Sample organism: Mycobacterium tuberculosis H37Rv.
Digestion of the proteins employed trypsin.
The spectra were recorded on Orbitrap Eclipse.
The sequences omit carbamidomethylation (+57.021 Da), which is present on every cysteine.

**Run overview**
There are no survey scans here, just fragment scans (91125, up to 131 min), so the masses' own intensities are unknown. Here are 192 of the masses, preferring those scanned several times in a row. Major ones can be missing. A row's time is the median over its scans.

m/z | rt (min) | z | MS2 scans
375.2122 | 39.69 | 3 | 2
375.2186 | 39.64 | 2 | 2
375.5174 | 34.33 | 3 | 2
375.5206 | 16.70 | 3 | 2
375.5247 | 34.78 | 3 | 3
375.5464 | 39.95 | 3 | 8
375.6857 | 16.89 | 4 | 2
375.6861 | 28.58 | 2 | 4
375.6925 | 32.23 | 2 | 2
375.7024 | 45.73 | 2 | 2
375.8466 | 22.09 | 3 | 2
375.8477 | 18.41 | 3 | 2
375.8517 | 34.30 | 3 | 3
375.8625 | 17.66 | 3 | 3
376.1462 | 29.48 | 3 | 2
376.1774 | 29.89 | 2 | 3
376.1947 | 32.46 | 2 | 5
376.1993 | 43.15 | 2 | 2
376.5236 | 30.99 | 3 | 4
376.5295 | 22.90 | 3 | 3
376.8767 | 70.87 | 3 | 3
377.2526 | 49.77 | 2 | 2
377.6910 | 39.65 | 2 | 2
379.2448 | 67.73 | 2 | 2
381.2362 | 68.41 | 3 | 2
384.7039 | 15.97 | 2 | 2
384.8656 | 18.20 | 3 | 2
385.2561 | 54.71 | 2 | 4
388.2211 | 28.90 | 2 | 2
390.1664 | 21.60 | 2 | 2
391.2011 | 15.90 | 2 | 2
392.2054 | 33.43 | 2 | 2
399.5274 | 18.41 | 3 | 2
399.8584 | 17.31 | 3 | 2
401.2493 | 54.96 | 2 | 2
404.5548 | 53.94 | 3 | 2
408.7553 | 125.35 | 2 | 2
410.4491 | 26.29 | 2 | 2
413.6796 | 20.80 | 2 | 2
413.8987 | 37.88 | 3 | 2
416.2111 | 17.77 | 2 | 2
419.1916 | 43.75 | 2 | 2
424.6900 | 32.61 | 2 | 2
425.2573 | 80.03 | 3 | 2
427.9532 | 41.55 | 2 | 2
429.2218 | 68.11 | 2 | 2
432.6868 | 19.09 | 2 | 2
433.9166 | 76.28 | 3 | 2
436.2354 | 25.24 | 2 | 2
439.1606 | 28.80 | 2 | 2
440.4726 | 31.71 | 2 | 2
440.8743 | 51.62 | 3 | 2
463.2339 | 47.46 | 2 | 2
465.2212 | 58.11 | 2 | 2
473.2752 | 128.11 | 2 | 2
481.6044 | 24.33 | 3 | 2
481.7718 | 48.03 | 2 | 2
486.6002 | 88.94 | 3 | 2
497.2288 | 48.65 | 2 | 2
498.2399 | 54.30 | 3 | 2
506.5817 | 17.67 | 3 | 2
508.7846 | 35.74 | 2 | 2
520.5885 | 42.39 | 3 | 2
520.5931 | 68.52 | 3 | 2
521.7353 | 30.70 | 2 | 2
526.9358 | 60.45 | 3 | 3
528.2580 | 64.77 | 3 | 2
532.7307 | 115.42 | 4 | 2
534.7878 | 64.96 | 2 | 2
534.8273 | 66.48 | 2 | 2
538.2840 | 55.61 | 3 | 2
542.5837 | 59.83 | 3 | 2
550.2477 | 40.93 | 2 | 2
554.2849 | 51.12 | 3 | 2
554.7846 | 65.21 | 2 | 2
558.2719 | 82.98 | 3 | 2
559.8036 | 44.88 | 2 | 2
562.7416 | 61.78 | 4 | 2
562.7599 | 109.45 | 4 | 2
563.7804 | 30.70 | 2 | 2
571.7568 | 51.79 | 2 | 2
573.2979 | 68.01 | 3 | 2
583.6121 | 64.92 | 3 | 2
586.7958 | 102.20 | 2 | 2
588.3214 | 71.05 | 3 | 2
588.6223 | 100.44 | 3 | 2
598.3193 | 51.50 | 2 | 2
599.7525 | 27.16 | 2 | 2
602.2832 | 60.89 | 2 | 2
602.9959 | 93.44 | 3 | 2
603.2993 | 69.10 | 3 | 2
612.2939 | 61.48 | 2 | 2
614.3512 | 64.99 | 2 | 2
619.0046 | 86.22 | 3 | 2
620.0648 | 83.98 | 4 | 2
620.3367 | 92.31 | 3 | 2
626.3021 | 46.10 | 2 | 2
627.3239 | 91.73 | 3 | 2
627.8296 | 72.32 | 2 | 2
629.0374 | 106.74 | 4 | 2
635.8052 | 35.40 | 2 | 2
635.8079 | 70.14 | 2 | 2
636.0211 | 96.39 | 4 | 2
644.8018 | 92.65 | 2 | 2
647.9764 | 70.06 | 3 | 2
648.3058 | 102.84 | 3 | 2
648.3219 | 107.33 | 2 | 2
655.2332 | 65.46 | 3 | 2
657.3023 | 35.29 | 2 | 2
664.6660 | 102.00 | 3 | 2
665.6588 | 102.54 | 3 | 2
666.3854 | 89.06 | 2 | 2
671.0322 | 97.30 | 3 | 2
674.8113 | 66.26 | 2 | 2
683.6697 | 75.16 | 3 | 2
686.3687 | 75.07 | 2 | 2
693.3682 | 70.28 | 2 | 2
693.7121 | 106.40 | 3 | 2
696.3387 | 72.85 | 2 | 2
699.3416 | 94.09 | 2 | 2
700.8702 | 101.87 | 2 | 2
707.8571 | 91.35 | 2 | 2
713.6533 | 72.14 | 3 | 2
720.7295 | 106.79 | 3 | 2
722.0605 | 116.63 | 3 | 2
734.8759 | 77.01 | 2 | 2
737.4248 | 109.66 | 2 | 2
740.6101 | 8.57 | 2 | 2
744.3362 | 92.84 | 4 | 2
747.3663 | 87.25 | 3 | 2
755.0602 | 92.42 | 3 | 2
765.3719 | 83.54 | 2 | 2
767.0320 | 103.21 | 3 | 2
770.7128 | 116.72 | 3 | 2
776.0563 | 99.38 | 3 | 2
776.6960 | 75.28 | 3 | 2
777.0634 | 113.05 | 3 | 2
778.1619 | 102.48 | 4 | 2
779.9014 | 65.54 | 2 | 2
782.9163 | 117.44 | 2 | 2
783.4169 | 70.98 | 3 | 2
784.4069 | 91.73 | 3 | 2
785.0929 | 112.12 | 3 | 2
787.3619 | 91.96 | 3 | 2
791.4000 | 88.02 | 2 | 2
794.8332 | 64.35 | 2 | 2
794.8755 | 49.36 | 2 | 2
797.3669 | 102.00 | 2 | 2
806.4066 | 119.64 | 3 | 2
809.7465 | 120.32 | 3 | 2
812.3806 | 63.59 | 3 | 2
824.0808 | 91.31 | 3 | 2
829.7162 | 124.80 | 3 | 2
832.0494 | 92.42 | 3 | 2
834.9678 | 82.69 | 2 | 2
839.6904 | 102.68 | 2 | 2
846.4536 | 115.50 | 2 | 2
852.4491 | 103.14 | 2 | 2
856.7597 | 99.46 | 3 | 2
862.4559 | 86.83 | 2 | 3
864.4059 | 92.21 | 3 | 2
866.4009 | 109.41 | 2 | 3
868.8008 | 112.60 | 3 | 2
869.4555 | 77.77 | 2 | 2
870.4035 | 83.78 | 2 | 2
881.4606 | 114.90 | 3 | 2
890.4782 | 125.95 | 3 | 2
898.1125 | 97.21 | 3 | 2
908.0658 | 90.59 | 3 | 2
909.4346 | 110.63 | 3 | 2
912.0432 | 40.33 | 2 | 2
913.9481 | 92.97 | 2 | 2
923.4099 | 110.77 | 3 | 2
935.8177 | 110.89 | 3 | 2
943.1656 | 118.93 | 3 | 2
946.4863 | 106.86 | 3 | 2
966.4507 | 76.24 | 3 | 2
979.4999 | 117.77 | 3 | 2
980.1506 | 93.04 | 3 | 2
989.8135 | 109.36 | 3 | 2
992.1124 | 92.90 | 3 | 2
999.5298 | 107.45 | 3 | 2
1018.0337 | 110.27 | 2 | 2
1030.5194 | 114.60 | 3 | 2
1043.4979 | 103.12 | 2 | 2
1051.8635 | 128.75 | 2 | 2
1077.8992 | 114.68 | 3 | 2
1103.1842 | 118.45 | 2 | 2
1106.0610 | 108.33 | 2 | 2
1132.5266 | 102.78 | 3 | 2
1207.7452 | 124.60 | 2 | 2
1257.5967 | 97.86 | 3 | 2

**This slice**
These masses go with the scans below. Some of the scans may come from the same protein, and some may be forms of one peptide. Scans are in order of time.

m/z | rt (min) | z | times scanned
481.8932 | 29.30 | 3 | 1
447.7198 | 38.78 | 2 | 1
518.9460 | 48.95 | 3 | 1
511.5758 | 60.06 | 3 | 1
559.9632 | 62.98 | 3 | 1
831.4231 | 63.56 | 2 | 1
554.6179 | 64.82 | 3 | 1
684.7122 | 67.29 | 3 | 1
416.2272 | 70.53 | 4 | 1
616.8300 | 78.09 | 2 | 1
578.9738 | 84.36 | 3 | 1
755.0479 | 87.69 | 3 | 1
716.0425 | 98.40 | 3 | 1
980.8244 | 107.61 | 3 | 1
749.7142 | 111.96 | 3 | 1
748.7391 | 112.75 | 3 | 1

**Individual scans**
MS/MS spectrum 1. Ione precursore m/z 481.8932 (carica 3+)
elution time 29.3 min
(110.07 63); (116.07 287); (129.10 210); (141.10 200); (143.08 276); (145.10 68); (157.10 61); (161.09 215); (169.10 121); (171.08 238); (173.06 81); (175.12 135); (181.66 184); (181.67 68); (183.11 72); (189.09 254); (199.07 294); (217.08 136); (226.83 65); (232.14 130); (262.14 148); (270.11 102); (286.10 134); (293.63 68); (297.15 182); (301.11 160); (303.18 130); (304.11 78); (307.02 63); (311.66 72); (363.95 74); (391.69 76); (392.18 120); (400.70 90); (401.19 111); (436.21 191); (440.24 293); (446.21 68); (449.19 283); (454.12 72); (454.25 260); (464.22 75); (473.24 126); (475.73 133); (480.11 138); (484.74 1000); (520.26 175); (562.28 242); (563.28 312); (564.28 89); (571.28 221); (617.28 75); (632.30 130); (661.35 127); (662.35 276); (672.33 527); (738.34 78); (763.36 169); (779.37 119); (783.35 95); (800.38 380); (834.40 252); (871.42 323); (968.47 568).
Ranking:
1) STDTAPAQTMHAGR (prob. 0.99)
Marked peaks:
(110.07 63) imm H; (116.07 287) ?; (129.10 210) ?; (141.10 200) internal AP-CO; (143.08 276) ?; (145.10 68) ?; (157.10 61) ?; (161.09 215) a2; (169.10 121) internal AP; (171.08 238) b2-H2O; (173.06 81) ?; (175.12 135) y1; (181.66 184) ?; (181.67 68) ?; (183.11 72) ?; (189.09 254) b2; (199.07 294) internal TD-H2O; (217.08 136) internal TD; (226.83 65) ?; (232.14 130) y2; (262.14 148) ?; (270.11 102) ?; (286.10 134) b3-H2O; (293.63 68) ?; (297.15 182) internal PAQ; (301.11 160) ?; (303.18 130) y3; (304.11 78) b3; (307.02 63) ?; (311.66 72) ?; (363.95 74) ?; (391.69 76) y7-H2O^2; (392.18 120) y7-NH3^2; (400.70 90) y7^2; (401.19 111) ?; (436.21 191) y8^2; (440.24 293) y4; (446.21 68) ?; (449.19 283) ?; (454.12 72) ?; (454.25 260) ?; (464.22 75) ?; (473.24 126) ?; (475.73 133) y9-H2O^2; (480.11 138) ?; (484.74 1000) y9^2; (520.26 175) y10^2; (562.28 242) y11-NH3^2; (563.28 312) ?; (564.28 89) ?; (571.28 221) y5; (617.28 75) ?; (632.30 130) ?; (661.35 127) ?; (662.35 276) ?; (672.33 527) y6; (738.34 78) ?; (763.36 169) ?; (779.37 119) ?; (783.35 95) ?; (800.38 380) y7; (834.40 252) ?; (871.42 323) y8; (968.47 568) y9.

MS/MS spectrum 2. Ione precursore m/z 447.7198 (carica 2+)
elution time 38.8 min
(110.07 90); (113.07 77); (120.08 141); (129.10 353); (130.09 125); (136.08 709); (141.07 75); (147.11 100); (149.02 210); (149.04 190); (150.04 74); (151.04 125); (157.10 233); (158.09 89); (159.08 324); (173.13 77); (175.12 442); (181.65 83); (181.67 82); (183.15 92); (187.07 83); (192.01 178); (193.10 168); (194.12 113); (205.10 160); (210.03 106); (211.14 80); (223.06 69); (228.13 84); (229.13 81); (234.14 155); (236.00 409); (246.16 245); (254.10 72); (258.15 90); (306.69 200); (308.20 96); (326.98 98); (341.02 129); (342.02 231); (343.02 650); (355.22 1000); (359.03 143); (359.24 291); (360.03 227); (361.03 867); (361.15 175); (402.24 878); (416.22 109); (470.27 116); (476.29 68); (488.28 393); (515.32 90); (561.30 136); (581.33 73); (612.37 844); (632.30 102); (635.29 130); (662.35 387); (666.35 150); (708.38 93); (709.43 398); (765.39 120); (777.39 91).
Ranking:
1) EGGYELAR (prob. 0.99)
Marked peaks:
(110.07 90) ?; (113.07 77) ?; (120.08 141) ?; (129.10 353) ?; (130.09 125) ?; (136.08 709) imm Y; (141.07 75) ?; (147.11 100) ?; (149.02 210) ?; (149.04 190) ?; (150.04 74) ?; (151.04 125) ?; (157.10 233) ?; (158.09 89) y1-NH3; (159.08 324) a2; (173.13 77) ?; (175.12 442) y1; (181.65 83) ?; (181.67 82) ?; (183.15 92) ?; (187.07 83) b2; (192.01 178) ?; (193.10 168) ?; (194.12 113) ?; (205.10 160) ?; (210.03 106) ?; (211.14 80) ?; (223.06 69) ?; (228.13 84) ?; (229.13 81) y2-NH3; (234.14 155) ?; (236.00 409) ?; (246.16 245) y2; (254.10 72) ?; (258.15 90) ?; (306.69 200) ?; (308.20 96) ?; (326.98 98) ?; (341.02 129) ?; (342.02 231) ?; (343.02 650) ?; (355.22 1000) ?; (359.03 143) ?; (359.24 291) y3; (360.03 227) ?; (361.03 867) ?; (361.15 175) ?; (402.24 878) ?; (416.22 109) ?; (470.27 116) y4-H2O; (476.29 68) ?; (488.28 393) y4; (515.32 90) ?; (561.30 136) ?; (581.33 73) ?; (612.37 844) ?; (632.30 102) ?; (635.29 130) ?; (662.35 387) ?; (666.35 150) ?; (708.38 93) ?; (709.43 398) ?; (765.39 120) y7; (777.39 91) ?.

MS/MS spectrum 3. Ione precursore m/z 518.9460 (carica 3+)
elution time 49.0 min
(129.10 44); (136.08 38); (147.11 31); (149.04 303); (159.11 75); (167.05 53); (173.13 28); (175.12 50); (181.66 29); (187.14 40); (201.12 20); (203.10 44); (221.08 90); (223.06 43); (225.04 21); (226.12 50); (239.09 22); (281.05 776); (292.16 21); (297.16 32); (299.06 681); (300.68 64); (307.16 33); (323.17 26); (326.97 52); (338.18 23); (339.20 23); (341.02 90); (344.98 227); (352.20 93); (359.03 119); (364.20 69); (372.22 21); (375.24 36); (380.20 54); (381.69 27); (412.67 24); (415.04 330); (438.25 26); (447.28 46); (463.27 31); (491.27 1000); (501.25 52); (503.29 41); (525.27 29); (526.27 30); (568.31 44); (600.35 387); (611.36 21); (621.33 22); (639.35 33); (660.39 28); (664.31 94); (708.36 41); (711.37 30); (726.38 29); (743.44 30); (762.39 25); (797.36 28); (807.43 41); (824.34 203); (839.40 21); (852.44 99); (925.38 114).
Ranking:
1) LPQATGASTQPQLSR (prob. 0.90)
Marked peaks:
(129.10 44) ?; (136.08 38) ?; (147.11 31) ?; (149.04 303) ?; (159.11 75) ?; (167.05 53) ?; (173.13 28) ?; (175.12 50) y1; (181.66 29) ?; (187.14 40) ?; (201.12 20) ?; (203.10 44) ?; (221.08 90) ?; (223.06 43) ?; (225.04 21) ?; (226.12 50) ?; (239.09 22) ?; (281.05 776) ?; (292.16 21) y5-NH3^2; (297.16 32) ?; (299.06 681) ?; (300.68 64) y5^2; (307.16 33) ?; (323.17 26) ?; (326.97 52) ?; (338.18 23) ?; (339.20 23) b3; (341.02 90) ?; (344.98 227) ?; (352.20 93) ?; (359.03 119) ?; (364.20 69) ?; (372.22 21) ?; (375.24 36) y3; (380.20 54) ?; (381.69 27) ?; (412.67 24) ?; (415.04 330) ?; (438.25 26) ?; (447.28 46) ?; (463.27 31) ?; (491.27 1000) ?; (501.25 52) ?; (503.29 41) y4; (525.27 29) ?; (526.27 30) ?; (568.31 44) b6; (600.35 387) y5; (611.36 21) ?; (621.33 22) ?; (639.35 33) b7; (660.39 28) ?; (664.31 94) ?; (708.36 41) b8-H2O; (711.37 30) y6-NH3; (726.38 29) b8; (743.44 30) ?; (762.39 25) ?; (797.36 28) ?; (807.43 41) ?; (824.34 203) ?; (839.40 21) ?; (852.44 99) ?; (925.38 114) ?.
Probably co-isolated: LTCYYYR (2+, m/z 519.74): y2 338.18, y3 501.25, y4 664.31, y5 824.34, y6 925.38

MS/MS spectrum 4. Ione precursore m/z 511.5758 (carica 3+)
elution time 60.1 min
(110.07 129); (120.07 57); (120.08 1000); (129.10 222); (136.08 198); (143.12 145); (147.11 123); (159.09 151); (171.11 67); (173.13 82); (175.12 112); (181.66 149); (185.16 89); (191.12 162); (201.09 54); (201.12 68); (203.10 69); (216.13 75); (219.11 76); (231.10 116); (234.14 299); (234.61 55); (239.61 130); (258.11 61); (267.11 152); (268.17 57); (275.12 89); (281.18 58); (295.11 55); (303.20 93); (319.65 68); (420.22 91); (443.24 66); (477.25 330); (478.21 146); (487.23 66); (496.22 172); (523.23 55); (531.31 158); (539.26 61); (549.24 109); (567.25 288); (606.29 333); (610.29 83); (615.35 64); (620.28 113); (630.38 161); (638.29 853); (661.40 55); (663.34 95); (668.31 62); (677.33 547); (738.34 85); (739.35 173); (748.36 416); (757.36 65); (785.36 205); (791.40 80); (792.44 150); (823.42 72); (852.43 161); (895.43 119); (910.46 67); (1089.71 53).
Ranking:
1) HEQTAAFAAEGWSK (prob. 0.99)
Marked peaks:
(110.07 129) imm H; (120.07 57) ?; (120.08 1000) imm F; (129.10 222) y1-H2O; (136.08 198) ?; (143.12 145) ?; (147.11 123) y1; (159.09 151) imm W; (171.11 67) ?; (173.13 82) ?; (175.12 112) ?; (181.66 149) ?; (185.16 89) ?; (191.12 162) internal AF-CO; (201.09 54) internal AE; (201.12 68) ?; (203.10 69) ?; (216.13 75) y2-H2O; (219.11 76) internal AF; (231.10 116) ?; (234.14 299) y2; (234.61 55) ?; (239.61 130) b4-H2O^2; (258.11 61) internal EQ; (267.11 152) b2; (268.17 57) ?; (275.12 89) b5-H2O^2; (281.18 58) ?; (295.11 55) ?; (303.20 93) ?; (319.65 68) b6^2; (420.22 91) y3; (443.24 66) ?; (477.25 330) y4; (478.21 146) b4-H2O; (487.23 66) ?; (496.22 172) b4; (523.23 55) ?; (531.31 158) ?; (539.26 61) a5; (549.24 109) b5-H2O; (567.25 288) b5; (606.29 333) y5; (610.29 83) a6; (615.35 64) ?; (620.28 113) b6-H2O; (630.38 161) ?; (638.29 853) b6; (661.40 55) ?; (663.34 95) ?; (668.31 62) ?; (677.33 547) y6; (738.34 85) ?; (739.35 173) ?; (748.36 416) y7; (757.36 65) a7; (785.36 205) b7; (791.40 80) ?; (792.44 150) ?; (823.42 72) ?; (852.43 161) ?; (895.43 119) y8; (910.46 67) ?; (1089.71 53) ?.

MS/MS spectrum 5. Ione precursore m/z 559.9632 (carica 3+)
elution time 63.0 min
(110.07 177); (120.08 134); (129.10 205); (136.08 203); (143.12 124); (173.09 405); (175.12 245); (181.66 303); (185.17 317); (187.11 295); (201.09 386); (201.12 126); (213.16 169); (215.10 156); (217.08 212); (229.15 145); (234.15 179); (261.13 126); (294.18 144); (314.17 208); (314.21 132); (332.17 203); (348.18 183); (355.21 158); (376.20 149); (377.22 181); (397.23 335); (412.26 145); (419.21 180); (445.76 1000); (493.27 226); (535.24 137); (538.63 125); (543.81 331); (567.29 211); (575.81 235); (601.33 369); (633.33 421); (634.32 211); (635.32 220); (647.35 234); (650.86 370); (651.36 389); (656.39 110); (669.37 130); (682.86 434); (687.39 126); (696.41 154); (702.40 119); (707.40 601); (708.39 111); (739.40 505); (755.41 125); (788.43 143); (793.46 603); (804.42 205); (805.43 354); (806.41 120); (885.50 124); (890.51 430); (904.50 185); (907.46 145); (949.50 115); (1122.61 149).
Ranking:
1) AELVDDRIPLHPM(ox)R (prob. 0.99)
Marked peaks:
(110.07 177) imm H; (120.08 134) ?; (129.10 205) ?; (136.08 203) ?; (143.12 124) ?; (173.09 405) a2; (175.12 245) y1; (181.66 303) ?; (185.17 317) ?; (187.11 295) ?; (201.09 386) b2; (201.12 126) ?; (213.16 169) ?; (215.10 156) ?; (217.08 212) ?; (229.15 145) ?; (234.15 179) ?; (261.13 126) ?; (294.18 144) ?; (314.17 208) b3; (314.21 132) ?; (332.17 203) ?; (348.18 183) ?; (355.21 158) y3-CH4SO; (376.20 149) ?; (377.22 181) ?; (397.23 335) ?; (412.26 145) ?; (419.21 180) y3; (445.76 1000) ?; (493.27 226) y12^3; (535.24 137) ?; (538.63 125) precursor-CH4SO^3; (543.81 331) y9-CH4SO^2; (567.29 211) ?; (575.81 235) y9^2; (601.33 369) y10-CH4SO^2; (633.33 421) y10^2; (634.32 211) ?; (635.32 220) ?; (647.35 234) ?; (650.86 370) y11-CH4SO^2; (651.36 389) y11-CH4SO^2+i; (656.39 110) ?; (669.37 130) ?; (682.86 434) y11^2; (687.39 126) ?; (696.41 154) ?; (702.40 119) ?; (707.40 601) y12-CH4SO^2; (708.39 111) ?; (739.40 505) y12^2; (755.41 125) ?; (788.43 143) ?; (793.46 603) ?; (804.42 205) ?; (805.43 354) ?; (806.41 120) ?; (885.50 124) ?; (890.51 430) ?; (904.50 185) ?; (907.46 145) ?; (949.50 115) ?; (1122.61 149) b10.

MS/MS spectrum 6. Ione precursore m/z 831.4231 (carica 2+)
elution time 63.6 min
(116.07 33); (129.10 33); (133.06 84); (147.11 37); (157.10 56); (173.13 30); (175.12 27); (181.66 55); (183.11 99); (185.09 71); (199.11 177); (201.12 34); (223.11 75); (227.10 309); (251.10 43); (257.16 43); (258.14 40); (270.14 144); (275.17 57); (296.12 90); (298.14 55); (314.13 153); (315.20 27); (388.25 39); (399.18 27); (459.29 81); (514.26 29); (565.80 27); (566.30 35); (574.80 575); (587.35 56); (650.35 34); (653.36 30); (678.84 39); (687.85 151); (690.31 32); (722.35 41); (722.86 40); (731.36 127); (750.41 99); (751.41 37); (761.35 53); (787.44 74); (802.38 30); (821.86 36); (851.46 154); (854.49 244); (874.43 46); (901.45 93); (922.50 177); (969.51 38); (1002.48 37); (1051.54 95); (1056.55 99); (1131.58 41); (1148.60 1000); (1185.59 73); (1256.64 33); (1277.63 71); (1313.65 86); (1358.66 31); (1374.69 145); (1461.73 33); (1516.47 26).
Ranking:
1) VTSPEPEATYQALQK (prob. 0.99)
Marked peaks:
(116.07 33) ?; (129.10 33) y1-H2O; (133.06 84) ?; (147.11 37) y1; (157.10 56) internal SP-CO; (173.13 30) a2; (175.12 27) ?; (181.66 55) ?; (183.11 99) b2-H2O; (185.09 71) internal SP; (199.11 177) internal PE-CO; (201.12 34) b2; (223.11 75) ?; (227.10 309) internal PE; (251.10 43) ?; (257.16 43) y2-H2O; (258.14 40) y2-NH3; (270.14 144) b3-H2O; (275.17 57) y2; (296.12 90) internal SPE-H2O; (298.14 55) internal PEA; (314.13 153) internal SPE; (315.20 27) ?; (388.25 39) y3; (399.18 27) ?; (459.29 81) y4; (514.26 29) b5; (565.80 27) y10-H2O^2; (566.30 35) ?; (574.80 575) y10^2; (587.35 56) y5; (650.35 34) ?; (653.36 30) ?; (678.84 39) y12-H2O^2; (687.85 151) y12^2; (690.31 32) internal PEATYQ; (722.35 41) ?; (722.86 40) y13-NH3^2; (731.36 127) y13^2; (750.41 99) y6; (751.41 37) ?; (761.35 53) ?; (787.44 74) ?; (802.38 30) ?; (821.86 36) ?; (851.46 154) y7; (854.49 244) ?; (874.43 46) ?; (901.45 93) ?; (922.50 177) y8; (969.51 38) ?; (1002.48 37) ?; (1051.54 95) y9; (1056.55 99) ?; (1131.58 41) y10-NH3; (1148.60 1000) y10; (1185.59 73) ?; (1256.64 33) ?; (1277.63 71) y11; (1313.65 86) ?; (1358.66 31) ?; (1374.69 145) y12; (1461.73 33) y13; (1516.47 26) ?.

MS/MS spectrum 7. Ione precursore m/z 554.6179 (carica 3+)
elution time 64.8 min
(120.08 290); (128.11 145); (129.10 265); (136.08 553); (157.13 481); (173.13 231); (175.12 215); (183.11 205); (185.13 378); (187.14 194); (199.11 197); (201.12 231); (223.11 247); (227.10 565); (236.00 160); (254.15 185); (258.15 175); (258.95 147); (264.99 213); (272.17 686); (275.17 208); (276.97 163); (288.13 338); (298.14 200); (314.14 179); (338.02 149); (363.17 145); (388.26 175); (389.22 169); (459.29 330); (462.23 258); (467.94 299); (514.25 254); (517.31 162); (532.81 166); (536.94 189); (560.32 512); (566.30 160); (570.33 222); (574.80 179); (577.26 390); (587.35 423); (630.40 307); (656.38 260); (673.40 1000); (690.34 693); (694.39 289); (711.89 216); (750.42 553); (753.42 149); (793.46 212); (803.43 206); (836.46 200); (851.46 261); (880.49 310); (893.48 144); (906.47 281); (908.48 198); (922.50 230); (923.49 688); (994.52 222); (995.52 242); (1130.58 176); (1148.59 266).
The same neutral mass as scan 6, in a different charge state. Recurring here: scan 6's y3, y4, y5, y6, y7, y8, y10 and y10^2.
Ranking:
1) VTSPEPEATYQALQK (prob. 0.99)
Marked peaks:
(120.08 290) ?; (128.11 145) ?; (129.10 265) y1-H2O; (136.08 553) imm Y; (157.13 481) ?; (173.13 231) a2; (175.12 215) ?; (183.11 205) b2-H2O; (185.13 378) ?; (187.14 194) ?; (199.11 197) ?; (201.12 231) b2; (223.11 247) ?; (227.10 565) ?; (236.00 160) ?; (254.15 185) ?; (258.15 175) y2-NH3; (258.95 147) ?; (264.99 213) ?; (272.17 686) ?; (275.17 208) y2; (276.97 163) ?; (288.13 338) ?; (298.14 200) internal PEA; (314.14 179) internal SPE; (338.02 149) ?; (363.17 145) internal YQA; (388.26 175) y3; (389.22 169) ?; (459.29 330) y4; (462.23 258) ?; (467.94 299) ?; (514.25 254) b5; (517.31 162) ?; (532.81 166) ?; (536.94 189) ?; (560.32 512) ?; (566.30 160) ?; (570.33 222) y5-NH3; (574.80 179) y10^2; (577.26 390) ?; (587.35 423) y5; (630.40 307) ?; (656.38 260) ?; (673.40 1000) ?; (690.34 693) ?; (694.39 289) ?; (711.89 216) ?; (750.42 553) y6; (753.42 149) ?; (793.46 212) ?; (803.43 206) ?; (836.46 200) ?; (851.46 261) y7; (880.49 310) ?; (893.48 144) ?; (906.47 281) ?; (908.48 198) ?; (922.50 230) y8; (923.49 688) ?; (994.52 222) ?; (995.52 242) ?; (1130.58 176) y10-H2O; (1148.59 266) y10.
Probably co-isolated: LSDVAYTLAR (2+, m/z 554.80): y1 175.12, y6 694.39, y7 793.46, y8 908.48, y9 995.52

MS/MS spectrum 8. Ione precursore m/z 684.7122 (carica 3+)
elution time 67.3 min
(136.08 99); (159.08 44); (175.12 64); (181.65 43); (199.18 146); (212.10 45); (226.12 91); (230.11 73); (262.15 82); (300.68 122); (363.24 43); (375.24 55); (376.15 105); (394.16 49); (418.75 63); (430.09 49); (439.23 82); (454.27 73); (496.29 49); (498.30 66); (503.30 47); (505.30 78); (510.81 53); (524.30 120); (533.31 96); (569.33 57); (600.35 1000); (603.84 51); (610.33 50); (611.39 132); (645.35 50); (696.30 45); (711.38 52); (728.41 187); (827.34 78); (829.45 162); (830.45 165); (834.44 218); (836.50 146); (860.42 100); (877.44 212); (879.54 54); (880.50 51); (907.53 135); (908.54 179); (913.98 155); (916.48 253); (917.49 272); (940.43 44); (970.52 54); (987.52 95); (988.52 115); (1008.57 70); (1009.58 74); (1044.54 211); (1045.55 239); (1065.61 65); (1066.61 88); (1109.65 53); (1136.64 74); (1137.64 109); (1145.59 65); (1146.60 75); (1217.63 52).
Compared with scan 3, this peptide measures about 497.30 Da heavier. Shared peaks include that scan's y1, y3, y4, y5 and y5^2. Moved by the same mass: that scan's b3 to 836.50 (b7 here), b6 to 1065.61 (b10 here), b7 to 1136.64 (b11 here).
Ranking:
1) LLDRLPQATGASTQPQLSR (prob. 0.99)
Marked peaks:
(136.08 99) ?; (159.08 44) internal TG; (175.12 64) y1; (181.65 43) ?; (199.18 146) a2; (212.10 45) internal TQ-H2O; (226.12 91) internal PQ; (230.11 73) internal TQ; (262.15 82) y2; (300.68 122) y5^2; (363.24 43) ?; (375.24 55) y3; (376.15 105) ?; (394.16 49) ?; (418.75 63) b7^2; (430.09 49) ?; (439.23 82) ?; (454.27 73) b8^2; (496.29 49) ?; (498.30 66) b4; (503.30 47) y4; (505.30 78) ?; (510.81 53) ?; (524.30 120) b10-H2O^2; (533.31 96) b10^2; (569.33 57) ?; (600.35 1000) y5; (603.84 51) ?; (610.33 50) ?; (611.39 132) b5; (645.35 50) ?; (696.30 45) ?; (711.38 52) y6-NH3; (728.41 187) y6; (827.34 78) ?; (829.45 162) y7; (830.45 165) b16-H2O^2; (834.44 218) ?; (836.50 146) b7; (860.42 100) ?; (877.44 212) ?; (879.54 54) a8; (880.50 51) ?; (907.53 135) b8; (908.54 179) ?; (913.98 155) ?; (916.48 253) y8; (917.49 272) y8+i; (940.43 44) ?; (970.52 54) ?; (987.52 95) y9; (988.52 115) y9+i; (1008.57 70) b9; (1009.58 74) b9+i; (1044.54 211) y10; (1045.55 239) y10+i; (1065.61 65) b10; (1066.61 88) ?; (1109.65 53) ?; (1136.64 74) b11; (1137.64 109) ?; (1145.59 65) y11; (1146.60 75) y11+i; (1217.63 52) ?.

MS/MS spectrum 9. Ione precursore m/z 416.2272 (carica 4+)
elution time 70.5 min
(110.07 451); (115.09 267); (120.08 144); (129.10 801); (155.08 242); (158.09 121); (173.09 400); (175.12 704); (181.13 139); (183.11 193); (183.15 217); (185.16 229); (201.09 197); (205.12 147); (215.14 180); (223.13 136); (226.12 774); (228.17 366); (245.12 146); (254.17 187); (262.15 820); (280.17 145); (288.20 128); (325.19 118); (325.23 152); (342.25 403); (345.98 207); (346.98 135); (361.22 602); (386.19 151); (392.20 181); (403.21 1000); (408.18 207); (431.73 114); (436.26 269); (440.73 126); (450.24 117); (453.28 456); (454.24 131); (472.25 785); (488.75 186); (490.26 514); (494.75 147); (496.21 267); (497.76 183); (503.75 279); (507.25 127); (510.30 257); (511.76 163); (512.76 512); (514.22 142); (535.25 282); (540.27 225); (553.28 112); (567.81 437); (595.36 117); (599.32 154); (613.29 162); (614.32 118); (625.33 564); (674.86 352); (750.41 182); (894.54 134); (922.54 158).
Relative to scan 5, this peptide measures about 15.99 Da lighter. Shared peaks include that scan's b2 and y1. Shifted by that mass, divided by the ion's charge: scan 5's y3 to 403.21, y9^2 to 567.81, y10^2 to 625.33, y11^2 to 674.86.
Ranking:
1) AELVDDRIPLHPMR (prob. 0.99)
Marked peaks:
(110.07 451) imm H; (115.09 267) ?; (120.08 144) ?; (129.10 801) ?; (155.08 242) ?; (158.09 121) y1-NH3; (173.09 400) a2; (175.12 704) y1; (181.13 139) ?; (183.11 193) ?; (183.15 217) ?; (185.16 229) ?; (201.09 197) b2; (205.12 147) ?; (215.14 180) ?; (223.13 136) ?; (226.12 774) ?; (228.17 366) ?; (245.12 146) ?; (254.17 187) ?; (262.15 820) ?; (280.17 145) ?; (288.20 128) ?; (325.19 118) ?; (325.23 152) ?; (342.25 403) ?; (345.98 207) ?; (346.98 135) ?; (361.22 602) ?; (386.19 151) y3-NH3; (392.20 181) ?; (403.21 1000) y3; (408.18 207) ?; (431.73 114) ?; (436.26 269) ?; (440.73 126) ?; (450.24 117) y11^3; (453.28 456) ?; (454.24 131) ?; (472.25 785) ?; (488.75 186) ?; (490.26 514) ?; (494.75 147) ?; (496.21 267) ?; (497.76 183) ?; (503.75 279) ?; (507.25 127) ?; (510.30 257) y8^2; (511.76 163) ?; (512.76 512) ?; (514.22 142) ?; (535.25 282) ?; (540.27 225) y4; (553.28 112) ?; (567.81 437) y9^2; (595.36 117) ?; (599.32 154) ?; (613.29 162) ?; (614.32 118) ?; (625.33 564) y10^2; (674.86 352) y11^2; (750.41 182) y6; (894.54 134) ?; (922.54 158) ?.

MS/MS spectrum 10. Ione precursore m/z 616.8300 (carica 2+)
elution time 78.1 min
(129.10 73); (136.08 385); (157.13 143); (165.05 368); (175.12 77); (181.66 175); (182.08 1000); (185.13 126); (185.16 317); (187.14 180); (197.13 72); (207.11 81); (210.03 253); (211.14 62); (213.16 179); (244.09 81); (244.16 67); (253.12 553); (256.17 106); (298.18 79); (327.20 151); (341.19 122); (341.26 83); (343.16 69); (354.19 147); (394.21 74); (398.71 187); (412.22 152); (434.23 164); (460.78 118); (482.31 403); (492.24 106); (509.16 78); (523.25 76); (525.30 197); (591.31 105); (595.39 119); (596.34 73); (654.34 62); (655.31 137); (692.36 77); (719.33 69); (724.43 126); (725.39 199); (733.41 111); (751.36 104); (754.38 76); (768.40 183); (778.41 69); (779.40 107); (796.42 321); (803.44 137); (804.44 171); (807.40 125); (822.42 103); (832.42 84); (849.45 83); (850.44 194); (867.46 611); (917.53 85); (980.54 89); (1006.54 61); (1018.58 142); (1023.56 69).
Ranking: no confident match

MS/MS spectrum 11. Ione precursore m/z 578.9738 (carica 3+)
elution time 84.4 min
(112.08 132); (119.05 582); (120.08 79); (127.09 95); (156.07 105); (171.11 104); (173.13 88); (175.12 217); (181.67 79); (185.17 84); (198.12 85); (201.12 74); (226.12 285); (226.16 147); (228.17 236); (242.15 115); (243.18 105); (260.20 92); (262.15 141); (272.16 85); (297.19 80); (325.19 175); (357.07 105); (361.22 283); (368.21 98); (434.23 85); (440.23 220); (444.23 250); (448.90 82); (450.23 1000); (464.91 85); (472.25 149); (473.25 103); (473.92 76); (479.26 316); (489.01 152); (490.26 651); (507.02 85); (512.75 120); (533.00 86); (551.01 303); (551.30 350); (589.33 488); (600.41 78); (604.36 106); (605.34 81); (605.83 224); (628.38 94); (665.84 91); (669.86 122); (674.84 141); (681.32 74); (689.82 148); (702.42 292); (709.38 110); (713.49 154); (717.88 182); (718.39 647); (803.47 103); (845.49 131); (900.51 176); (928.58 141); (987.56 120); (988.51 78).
Ranking: not identified

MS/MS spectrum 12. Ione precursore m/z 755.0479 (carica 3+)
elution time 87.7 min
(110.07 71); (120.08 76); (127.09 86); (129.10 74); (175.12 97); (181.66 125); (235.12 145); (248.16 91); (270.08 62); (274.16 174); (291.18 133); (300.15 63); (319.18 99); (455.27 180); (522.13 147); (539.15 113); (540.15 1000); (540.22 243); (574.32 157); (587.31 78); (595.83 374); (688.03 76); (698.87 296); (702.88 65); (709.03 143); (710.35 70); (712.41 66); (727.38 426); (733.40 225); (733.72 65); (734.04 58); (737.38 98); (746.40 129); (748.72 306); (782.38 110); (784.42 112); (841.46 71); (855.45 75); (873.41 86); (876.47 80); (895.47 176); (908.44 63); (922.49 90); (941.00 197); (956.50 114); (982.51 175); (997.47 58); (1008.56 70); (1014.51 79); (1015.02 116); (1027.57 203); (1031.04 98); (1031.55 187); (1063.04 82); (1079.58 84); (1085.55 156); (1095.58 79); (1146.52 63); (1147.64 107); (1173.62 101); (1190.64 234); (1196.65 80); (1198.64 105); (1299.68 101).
Ranking:
1) HPM(ox)EALYGYSVVAELRPGTR with an M+1 precursor (prob. 0.90)
Marked peaks:
(110.07 71) imm H; (120.08 76) ?; (127.09 86) ?; (129.10 74) ?; (175.12 97) y1; (181.66 125) ?; (235.12 145) b2; (248.16 91) ?; (270.08 62) ?; (274.16 174) ?; (291.18 133) ?; (300.15 63) ?; (319.18 99) ?; (455.27 180) ?; (522.13 147) ?; (539.15 113) ?; (540.15 1000) ?; (540.22 243) ?; (574.32 157) ?; (587.31 78) ?; (595.83 374) ?; (688.03 76) ?; (698.87 296) ?; (702.88 65) y13^2; (709.03 143) y19^3; (710.35 70) ?; (712.41 66) ?; (727.38 426) ?; (733.40 225) ?; (733.72 65) ?; (734.04 58) ?; (737.38 98) ?; (746.40 129) ?; (748.72 306) precursor-H2O^3; (782.38 110) ?; (784.42 112) y14^2; (841.46 71) ?; (855.45 75) ?; (873.41 86) ?; (876.47 80) y16^2; (895.47 176) ?; (908.44 63) b16-NH3^2; (922.49 90) ?; (941.00 197) y17^2; (956.50 114) ?; (982.51 175) y18-CH4SO^2; (997.47 58) ?; (1008.56 70) ?; (1014.51 79) y18^2; (1015.02 116) y18^2+i; (1027.57 203) ?; (1031.04 98) y19-CH4SO^2; (1031.55 187) y19-CH4SO^2+i; (1063.04 82) y19^2; (1079.58 84) ?; (1085.55 156) ?; (1095.58 79) ?; (1146.52 63) ?; (1147.64 107) ?; (1173.62 101) ?; (1190.64 234) ?; (1196.65 80) ?; (1198.64 105) ?; (1299.68 101) ?.

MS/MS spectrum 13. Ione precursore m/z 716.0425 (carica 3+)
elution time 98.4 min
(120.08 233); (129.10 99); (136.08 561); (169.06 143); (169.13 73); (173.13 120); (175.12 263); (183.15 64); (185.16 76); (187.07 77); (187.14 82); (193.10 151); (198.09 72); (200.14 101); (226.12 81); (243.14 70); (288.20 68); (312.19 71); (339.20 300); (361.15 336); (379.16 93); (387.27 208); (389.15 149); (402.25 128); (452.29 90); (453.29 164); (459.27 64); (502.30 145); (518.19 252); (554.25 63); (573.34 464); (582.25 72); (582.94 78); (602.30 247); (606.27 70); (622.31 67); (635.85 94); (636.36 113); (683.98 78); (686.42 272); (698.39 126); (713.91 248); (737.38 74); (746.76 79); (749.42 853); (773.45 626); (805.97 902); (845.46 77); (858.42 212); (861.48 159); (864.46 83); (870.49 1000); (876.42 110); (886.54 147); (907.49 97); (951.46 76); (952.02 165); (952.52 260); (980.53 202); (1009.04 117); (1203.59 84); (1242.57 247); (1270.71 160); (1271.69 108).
Ranking:
1) EGGYELARPGTEISIADVLR (prob. 0.99)
Marked peaks:
(120.08 233) ?; (129.10 99) ?; (136.08 561) imm Y; (169.06 143) b2-H2O; (169.13 73) ?; (173.13 120) ?; (175.12 263) y1; (183.15 64) ?; (185.16 76) ?; (187.07 77) b2; (187.14 82) ?; (193.10 151) ?; (198.09 72) ?; (200.14 101) ?; (226.12 81) ?; (243.14 70) y4-NH3^2; (288.20 68) y2; (312.19 71) ?; (339.20 300) ?; (361.15 336) ?; (379.16 93) ?; (387.27 208) y3; (389.15 149) b4-H2O; (402.25 128) ?; (452.29 90) ?; (453.29 164) ?; (459.27 64) ?; (502.30 145) y4; (518.19 252) b5-H2O; (554.25 63) ?; (573.34 464) y5; (582.25 72) ?; (582.94 78) ?; (602.30 247) ?; (606.27 70) ?; (622.31 67) ?; (635.85 94) y12^2; (636.36 113) y12^2+i; (683.98 78) ?; (686.42 272) y6; (698.39 126) ?; (713.91 248) y13^2; (737.38 74) ?; (746.76 79) ?; (749.42 853) y14^2; (773.45 626) y7; (805.97 902) y15^2; (845.46 77) ?; (858.42 212) b8-H2O; (861.48 159) y16-H2O^2; (864.46 83) ?; (870.49 1000) y16^2; (876.42 110) b8; (886.54 147) y8; (907.49 97) ?; (951.46 76) ?; (952.02 165) y17^2; (952.52 260) y17^2+i; (980.53 202) y18^2; (1009.04 117) y19^2; (1203.59 84) ?; (1242.57 247) b12-H2O; (1270.71 160) y12; (1271.69 108) ?.

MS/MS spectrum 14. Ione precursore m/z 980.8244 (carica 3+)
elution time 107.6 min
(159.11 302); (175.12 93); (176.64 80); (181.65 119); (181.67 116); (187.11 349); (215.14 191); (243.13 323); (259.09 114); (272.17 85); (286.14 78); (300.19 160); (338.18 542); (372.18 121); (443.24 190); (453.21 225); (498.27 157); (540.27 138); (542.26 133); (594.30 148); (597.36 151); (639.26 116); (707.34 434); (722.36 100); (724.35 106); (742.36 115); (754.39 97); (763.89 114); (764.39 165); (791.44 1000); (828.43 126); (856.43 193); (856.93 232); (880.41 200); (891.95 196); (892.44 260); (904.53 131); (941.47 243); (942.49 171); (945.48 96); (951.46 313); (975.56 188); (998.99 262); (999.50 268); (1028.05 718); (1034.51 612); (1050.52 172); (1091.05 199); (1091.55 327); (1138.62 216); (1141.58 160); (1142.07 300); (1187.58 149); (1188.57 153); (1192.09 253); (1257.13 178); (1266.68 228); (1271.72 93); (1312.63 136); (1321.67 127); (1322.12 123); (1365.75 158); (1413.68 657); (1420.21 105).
Ranking:
1) SVLEETTLADVAGGALPEHVAQLADDYR (prob. 0.99)
Marked peaks:
(159.11 302) a2; (175.12 93) y1; (176.64 80) ?; (181.65 119) ?; (181.67 116) ?; (187.11 349) b2; (215.14 191) internal TL; (243.13 323) ?; (259.09 114) internal EE; (272.17 85) ?; (286.14 78) ?; (300.19 160) b3; (338.18 542) y2; (372.18 121) internal LEE; (443.24 190) ?; (453.21 225) y3; (498.27 157) ?; (540.27 138) b5-H2O; (542.26 133) ?; (594.30 148) y10^2; (597.36 151) ?; (639.26 116) ?; (707.34 434) y12^2; (722.36 100) ?; (724.35 106) ?; (742.36 115) b7-H2O; (754.39 97) ?; (763.89 114) y13^2; (764.39 165) y13^2+i; (791.44 1000) ?; (828.43 126) ?; (856.43 193) y16^2; (856.93 232) ?; (880.41 200) y7; (891.95 196) y17^2; (892.44 260) y17^2+i; (904.53 131) ?; (941.47 243) y18^2; (942.49 171) ?; (945.48 96) ?; (951.46 313) y8; (975.56 188) ?; (998.99 262) y19^2; (999.50 268) ?; (1028.05 718) ?; (1034.51 612) y20^2; (1050.52 172) y9; (1091.05 199) y21^2; (1091.55 327) y21^2+i; (1138.62 216) ?; (1141.58 160) y22^2; (1142.07 300) ?; (1187.58 149) y10; (1188.57 153) ?; (1192.09 253) y23^2; (1257.13 178) ?; (1266.68 228) ?; (1271.72 93) ?; (1312.63 136) y25-NH3^2; (1321.67 127) ?; (1322.12 123) ?; (1365.75 158) ?; (1413.68 657) y12; (1420.21 105) ?.
Probably co-isolated: ELVLAAVQYALPPVPEPR (2+, m/z 981.56): b2 243.13, y2 272.17, y4 498.27, b6 597.36, y7 791.44, y8 904.53, y9 975.56, y11 1266.68, y12 1365.75

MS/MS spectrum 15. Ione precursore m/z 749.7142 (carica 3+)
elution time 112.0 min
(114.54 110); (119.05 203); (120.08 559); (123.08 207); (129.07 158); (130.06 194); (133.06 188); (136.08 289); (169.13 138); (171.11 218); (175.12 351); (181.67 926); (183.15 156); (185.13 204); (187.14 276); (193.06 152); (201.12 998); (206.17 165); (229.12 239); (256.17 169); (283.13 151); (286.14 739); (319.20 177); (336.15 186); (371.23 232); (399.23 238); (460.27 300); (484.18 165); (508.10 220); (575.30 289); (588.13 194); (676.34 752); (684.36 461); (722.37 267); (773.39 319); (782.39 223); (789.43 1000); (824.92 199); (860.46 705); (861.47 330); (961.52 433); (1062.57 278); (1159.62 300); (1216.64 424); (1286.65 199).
Ranking:
1) DIGLGDLPYSGPTTALTDVWR (prob. 0.99)
Marked peaks:
(114.54 110) ?; (119.05 203) ?; (120.08 559) ?; (123.08 207) ?; (129.07 158) ?; (130.06 194) ?; (133.06 188) ?; (136.08 289) imm Y; (169.13 138) ?; (171.11 218) internal IG; (175.12 351) y1; (181.67 926) ?; (183.15 156) ?; (185.13 204) internal AL; (187.14 276) ?; (193.06 152) ?; (201.12 998) a2; (206.17 165) ?; (229.12 239) b2; (256.17 169) ?; (283.13 151) ?; (286.14 739) b3; (319.20 177) ?; (336.15 186) ?; (371.23 232) a4; (399.23 238) b4; (460.27 300) y3; (484.18 165) ?; (508.10 220) ?; (575.30 289) y4; (588.13 194) ?; (676.34 752) y5; (684.36 461) b7; (722.37 267) ?; (773.39 319) y14-H2O^2; (782.39 223) y14^2; (789.43 1000) y6; (824.92 199) ?; (860.46 705) y7; (861.47 330) ?; (961.52 433) y8; (1062.57 278) y9; (1159.62 300) y10; (1216.64 424) y11; (1286.65 199) b13.

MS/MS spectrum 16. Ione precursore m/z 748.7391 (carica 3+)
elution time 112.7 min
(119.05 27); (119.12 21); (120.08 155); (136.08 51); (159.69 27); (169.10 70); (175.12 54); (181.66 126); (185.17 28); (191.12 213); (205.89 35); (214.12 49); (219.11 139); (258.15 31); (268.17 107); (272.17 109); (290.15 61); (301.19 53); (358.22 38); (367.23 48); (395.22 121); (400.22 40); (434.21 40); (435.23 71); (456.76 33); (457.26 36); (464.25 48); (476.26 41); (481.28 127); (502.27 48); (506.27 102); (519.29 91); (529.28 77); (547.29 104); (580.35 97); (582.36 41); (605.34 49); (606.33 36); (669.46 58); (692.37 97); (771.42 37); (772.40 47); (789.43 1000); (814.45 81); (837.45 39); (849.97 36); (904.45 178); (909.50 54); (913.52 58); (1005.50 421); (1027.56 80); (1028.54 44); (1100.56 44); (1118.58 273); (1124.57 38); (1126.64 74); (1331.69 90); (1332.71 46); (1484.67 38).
Ranking:
1) AFASGLPAVVNVLTDPSVAYPR (prob. 0.99)
Marked peaks:
(119.05 27) ?; (119.12 21) ?; (120.08 155) imm F; (136.08 51) imm Y; (159.69 27) ?; (169.10 70) internal PA; (175.12 54) y1; (181.66 126) ?; (185.17 28) ?; (191.12 213) a2; (205.89 35) ?; (214.12 49) internal VN; (219.11 139) b2; (258.15 31) internal SGL; (268.17 107) internal GLP; (272.17 109) y2; (290.15 61) b3; (301.19 53) ?; (358.22 38) ?; (367.23 48) internal PAVV; (395.22 121) y7^2; (400.22 40) ?; (434.21 40) b5; (435.23 71) y3; (456.76 33) ?; (457.26 36) ?; (464.25 48) ?; (476.26 41) ?; (481.28 127) internal PAVVN; (502.27 48) ?; (506.27 102) y4; (519.29 91) a6; (529.28 77) b6-H2O; (547.29 104) b6; (580.35 97) internal PAVVNV; (582.36 41) ?; (605.34 49) y5; (606.33 36) ?; (669.46 58) ?; (692.37 97) y6; (771.42 37) y7-H2O; (772.40 47) y7-NH3; (789.43 1000) y7; (814.45 81) b9; (837.45 39) ?; (849.97 36) ?; (904.45 178) y8; (909.50 54) ?; (913.52 58) b10; (1005.50 421) y9; (1027.56 80) b11; (1028.54 44) ?; (1100.56 44) y10-H2O; (1118.58 273) y10; (1124.57 38) ?; (1126.64 74) ?; (1331.69 90) y12; (1332.71 46) ?; (1484.67 38) ?.

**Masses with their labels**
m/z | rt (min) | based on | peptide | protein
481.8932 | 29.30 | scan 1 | STDTAPAQTMHAGR | ilvG
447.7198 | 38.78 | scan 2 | EGGYELAR | Rv1287
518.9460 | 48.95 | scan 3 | LPQATGASTQPQLSR | clpB
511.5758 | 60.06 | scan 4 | HEQTAAFAAEGWSK | ilvG
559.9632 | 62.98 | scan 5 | AELVDDRIPLHPM(ox)R | ilvG
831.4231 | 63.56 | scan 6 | VTSPEPEATYQALQK | clpB
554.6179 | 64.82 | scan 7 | VTSPEPEATYQALQK | clpB
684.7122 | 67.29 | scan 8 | LLDRLPQATGASTQPQLSR | clpB
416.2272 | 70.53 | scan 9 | AELVDDRIPLHPMR | ilvG
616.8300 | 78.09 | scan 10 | not assigned | -
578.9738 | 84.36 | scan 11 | not assigned | -
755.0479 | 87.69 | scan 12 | HPM(ox)EALYGYSVVAELRPGTR with an M+1 precursor | ilvG
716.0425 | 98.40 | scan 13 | EGGYELARPGTEISIADVLR | Rv1287
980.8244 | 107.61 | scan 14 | SVLEETTLADVAGGALPEHVAQLADDYR | Rv1287
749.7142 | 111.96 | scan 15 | DIGLGDLPYSGPTTALTDVWR | Rv1287
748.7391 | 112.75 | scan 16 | AFASGLPAVVNVLTDPSVAYPR | ilvG

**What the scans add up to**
- Scans 1, 4, 5, 9, 12 and 16: 5 peptides of Acetolactate synthase large subunit IlvG (ilvG, P9WG39). These scans cover residues 2-15, 56-69, 354-367, 474-493 and 521-542 of its 547 residues.
- Scans 2, 13, 14 and 15: 4 peptides of Putative HTH-type transcriptional regulator Rv1287 (Rv1287, P9WME3). These scans cover residues 62-81, 92-112 and 120-147 of its 161 residues.
- Scans 3, 6, 7 and 8: 3 peptides of Chaperone protein ClpB (clpB, P9WPD1). These scans cover residues 67-85 and 149-163 of its 848 residues.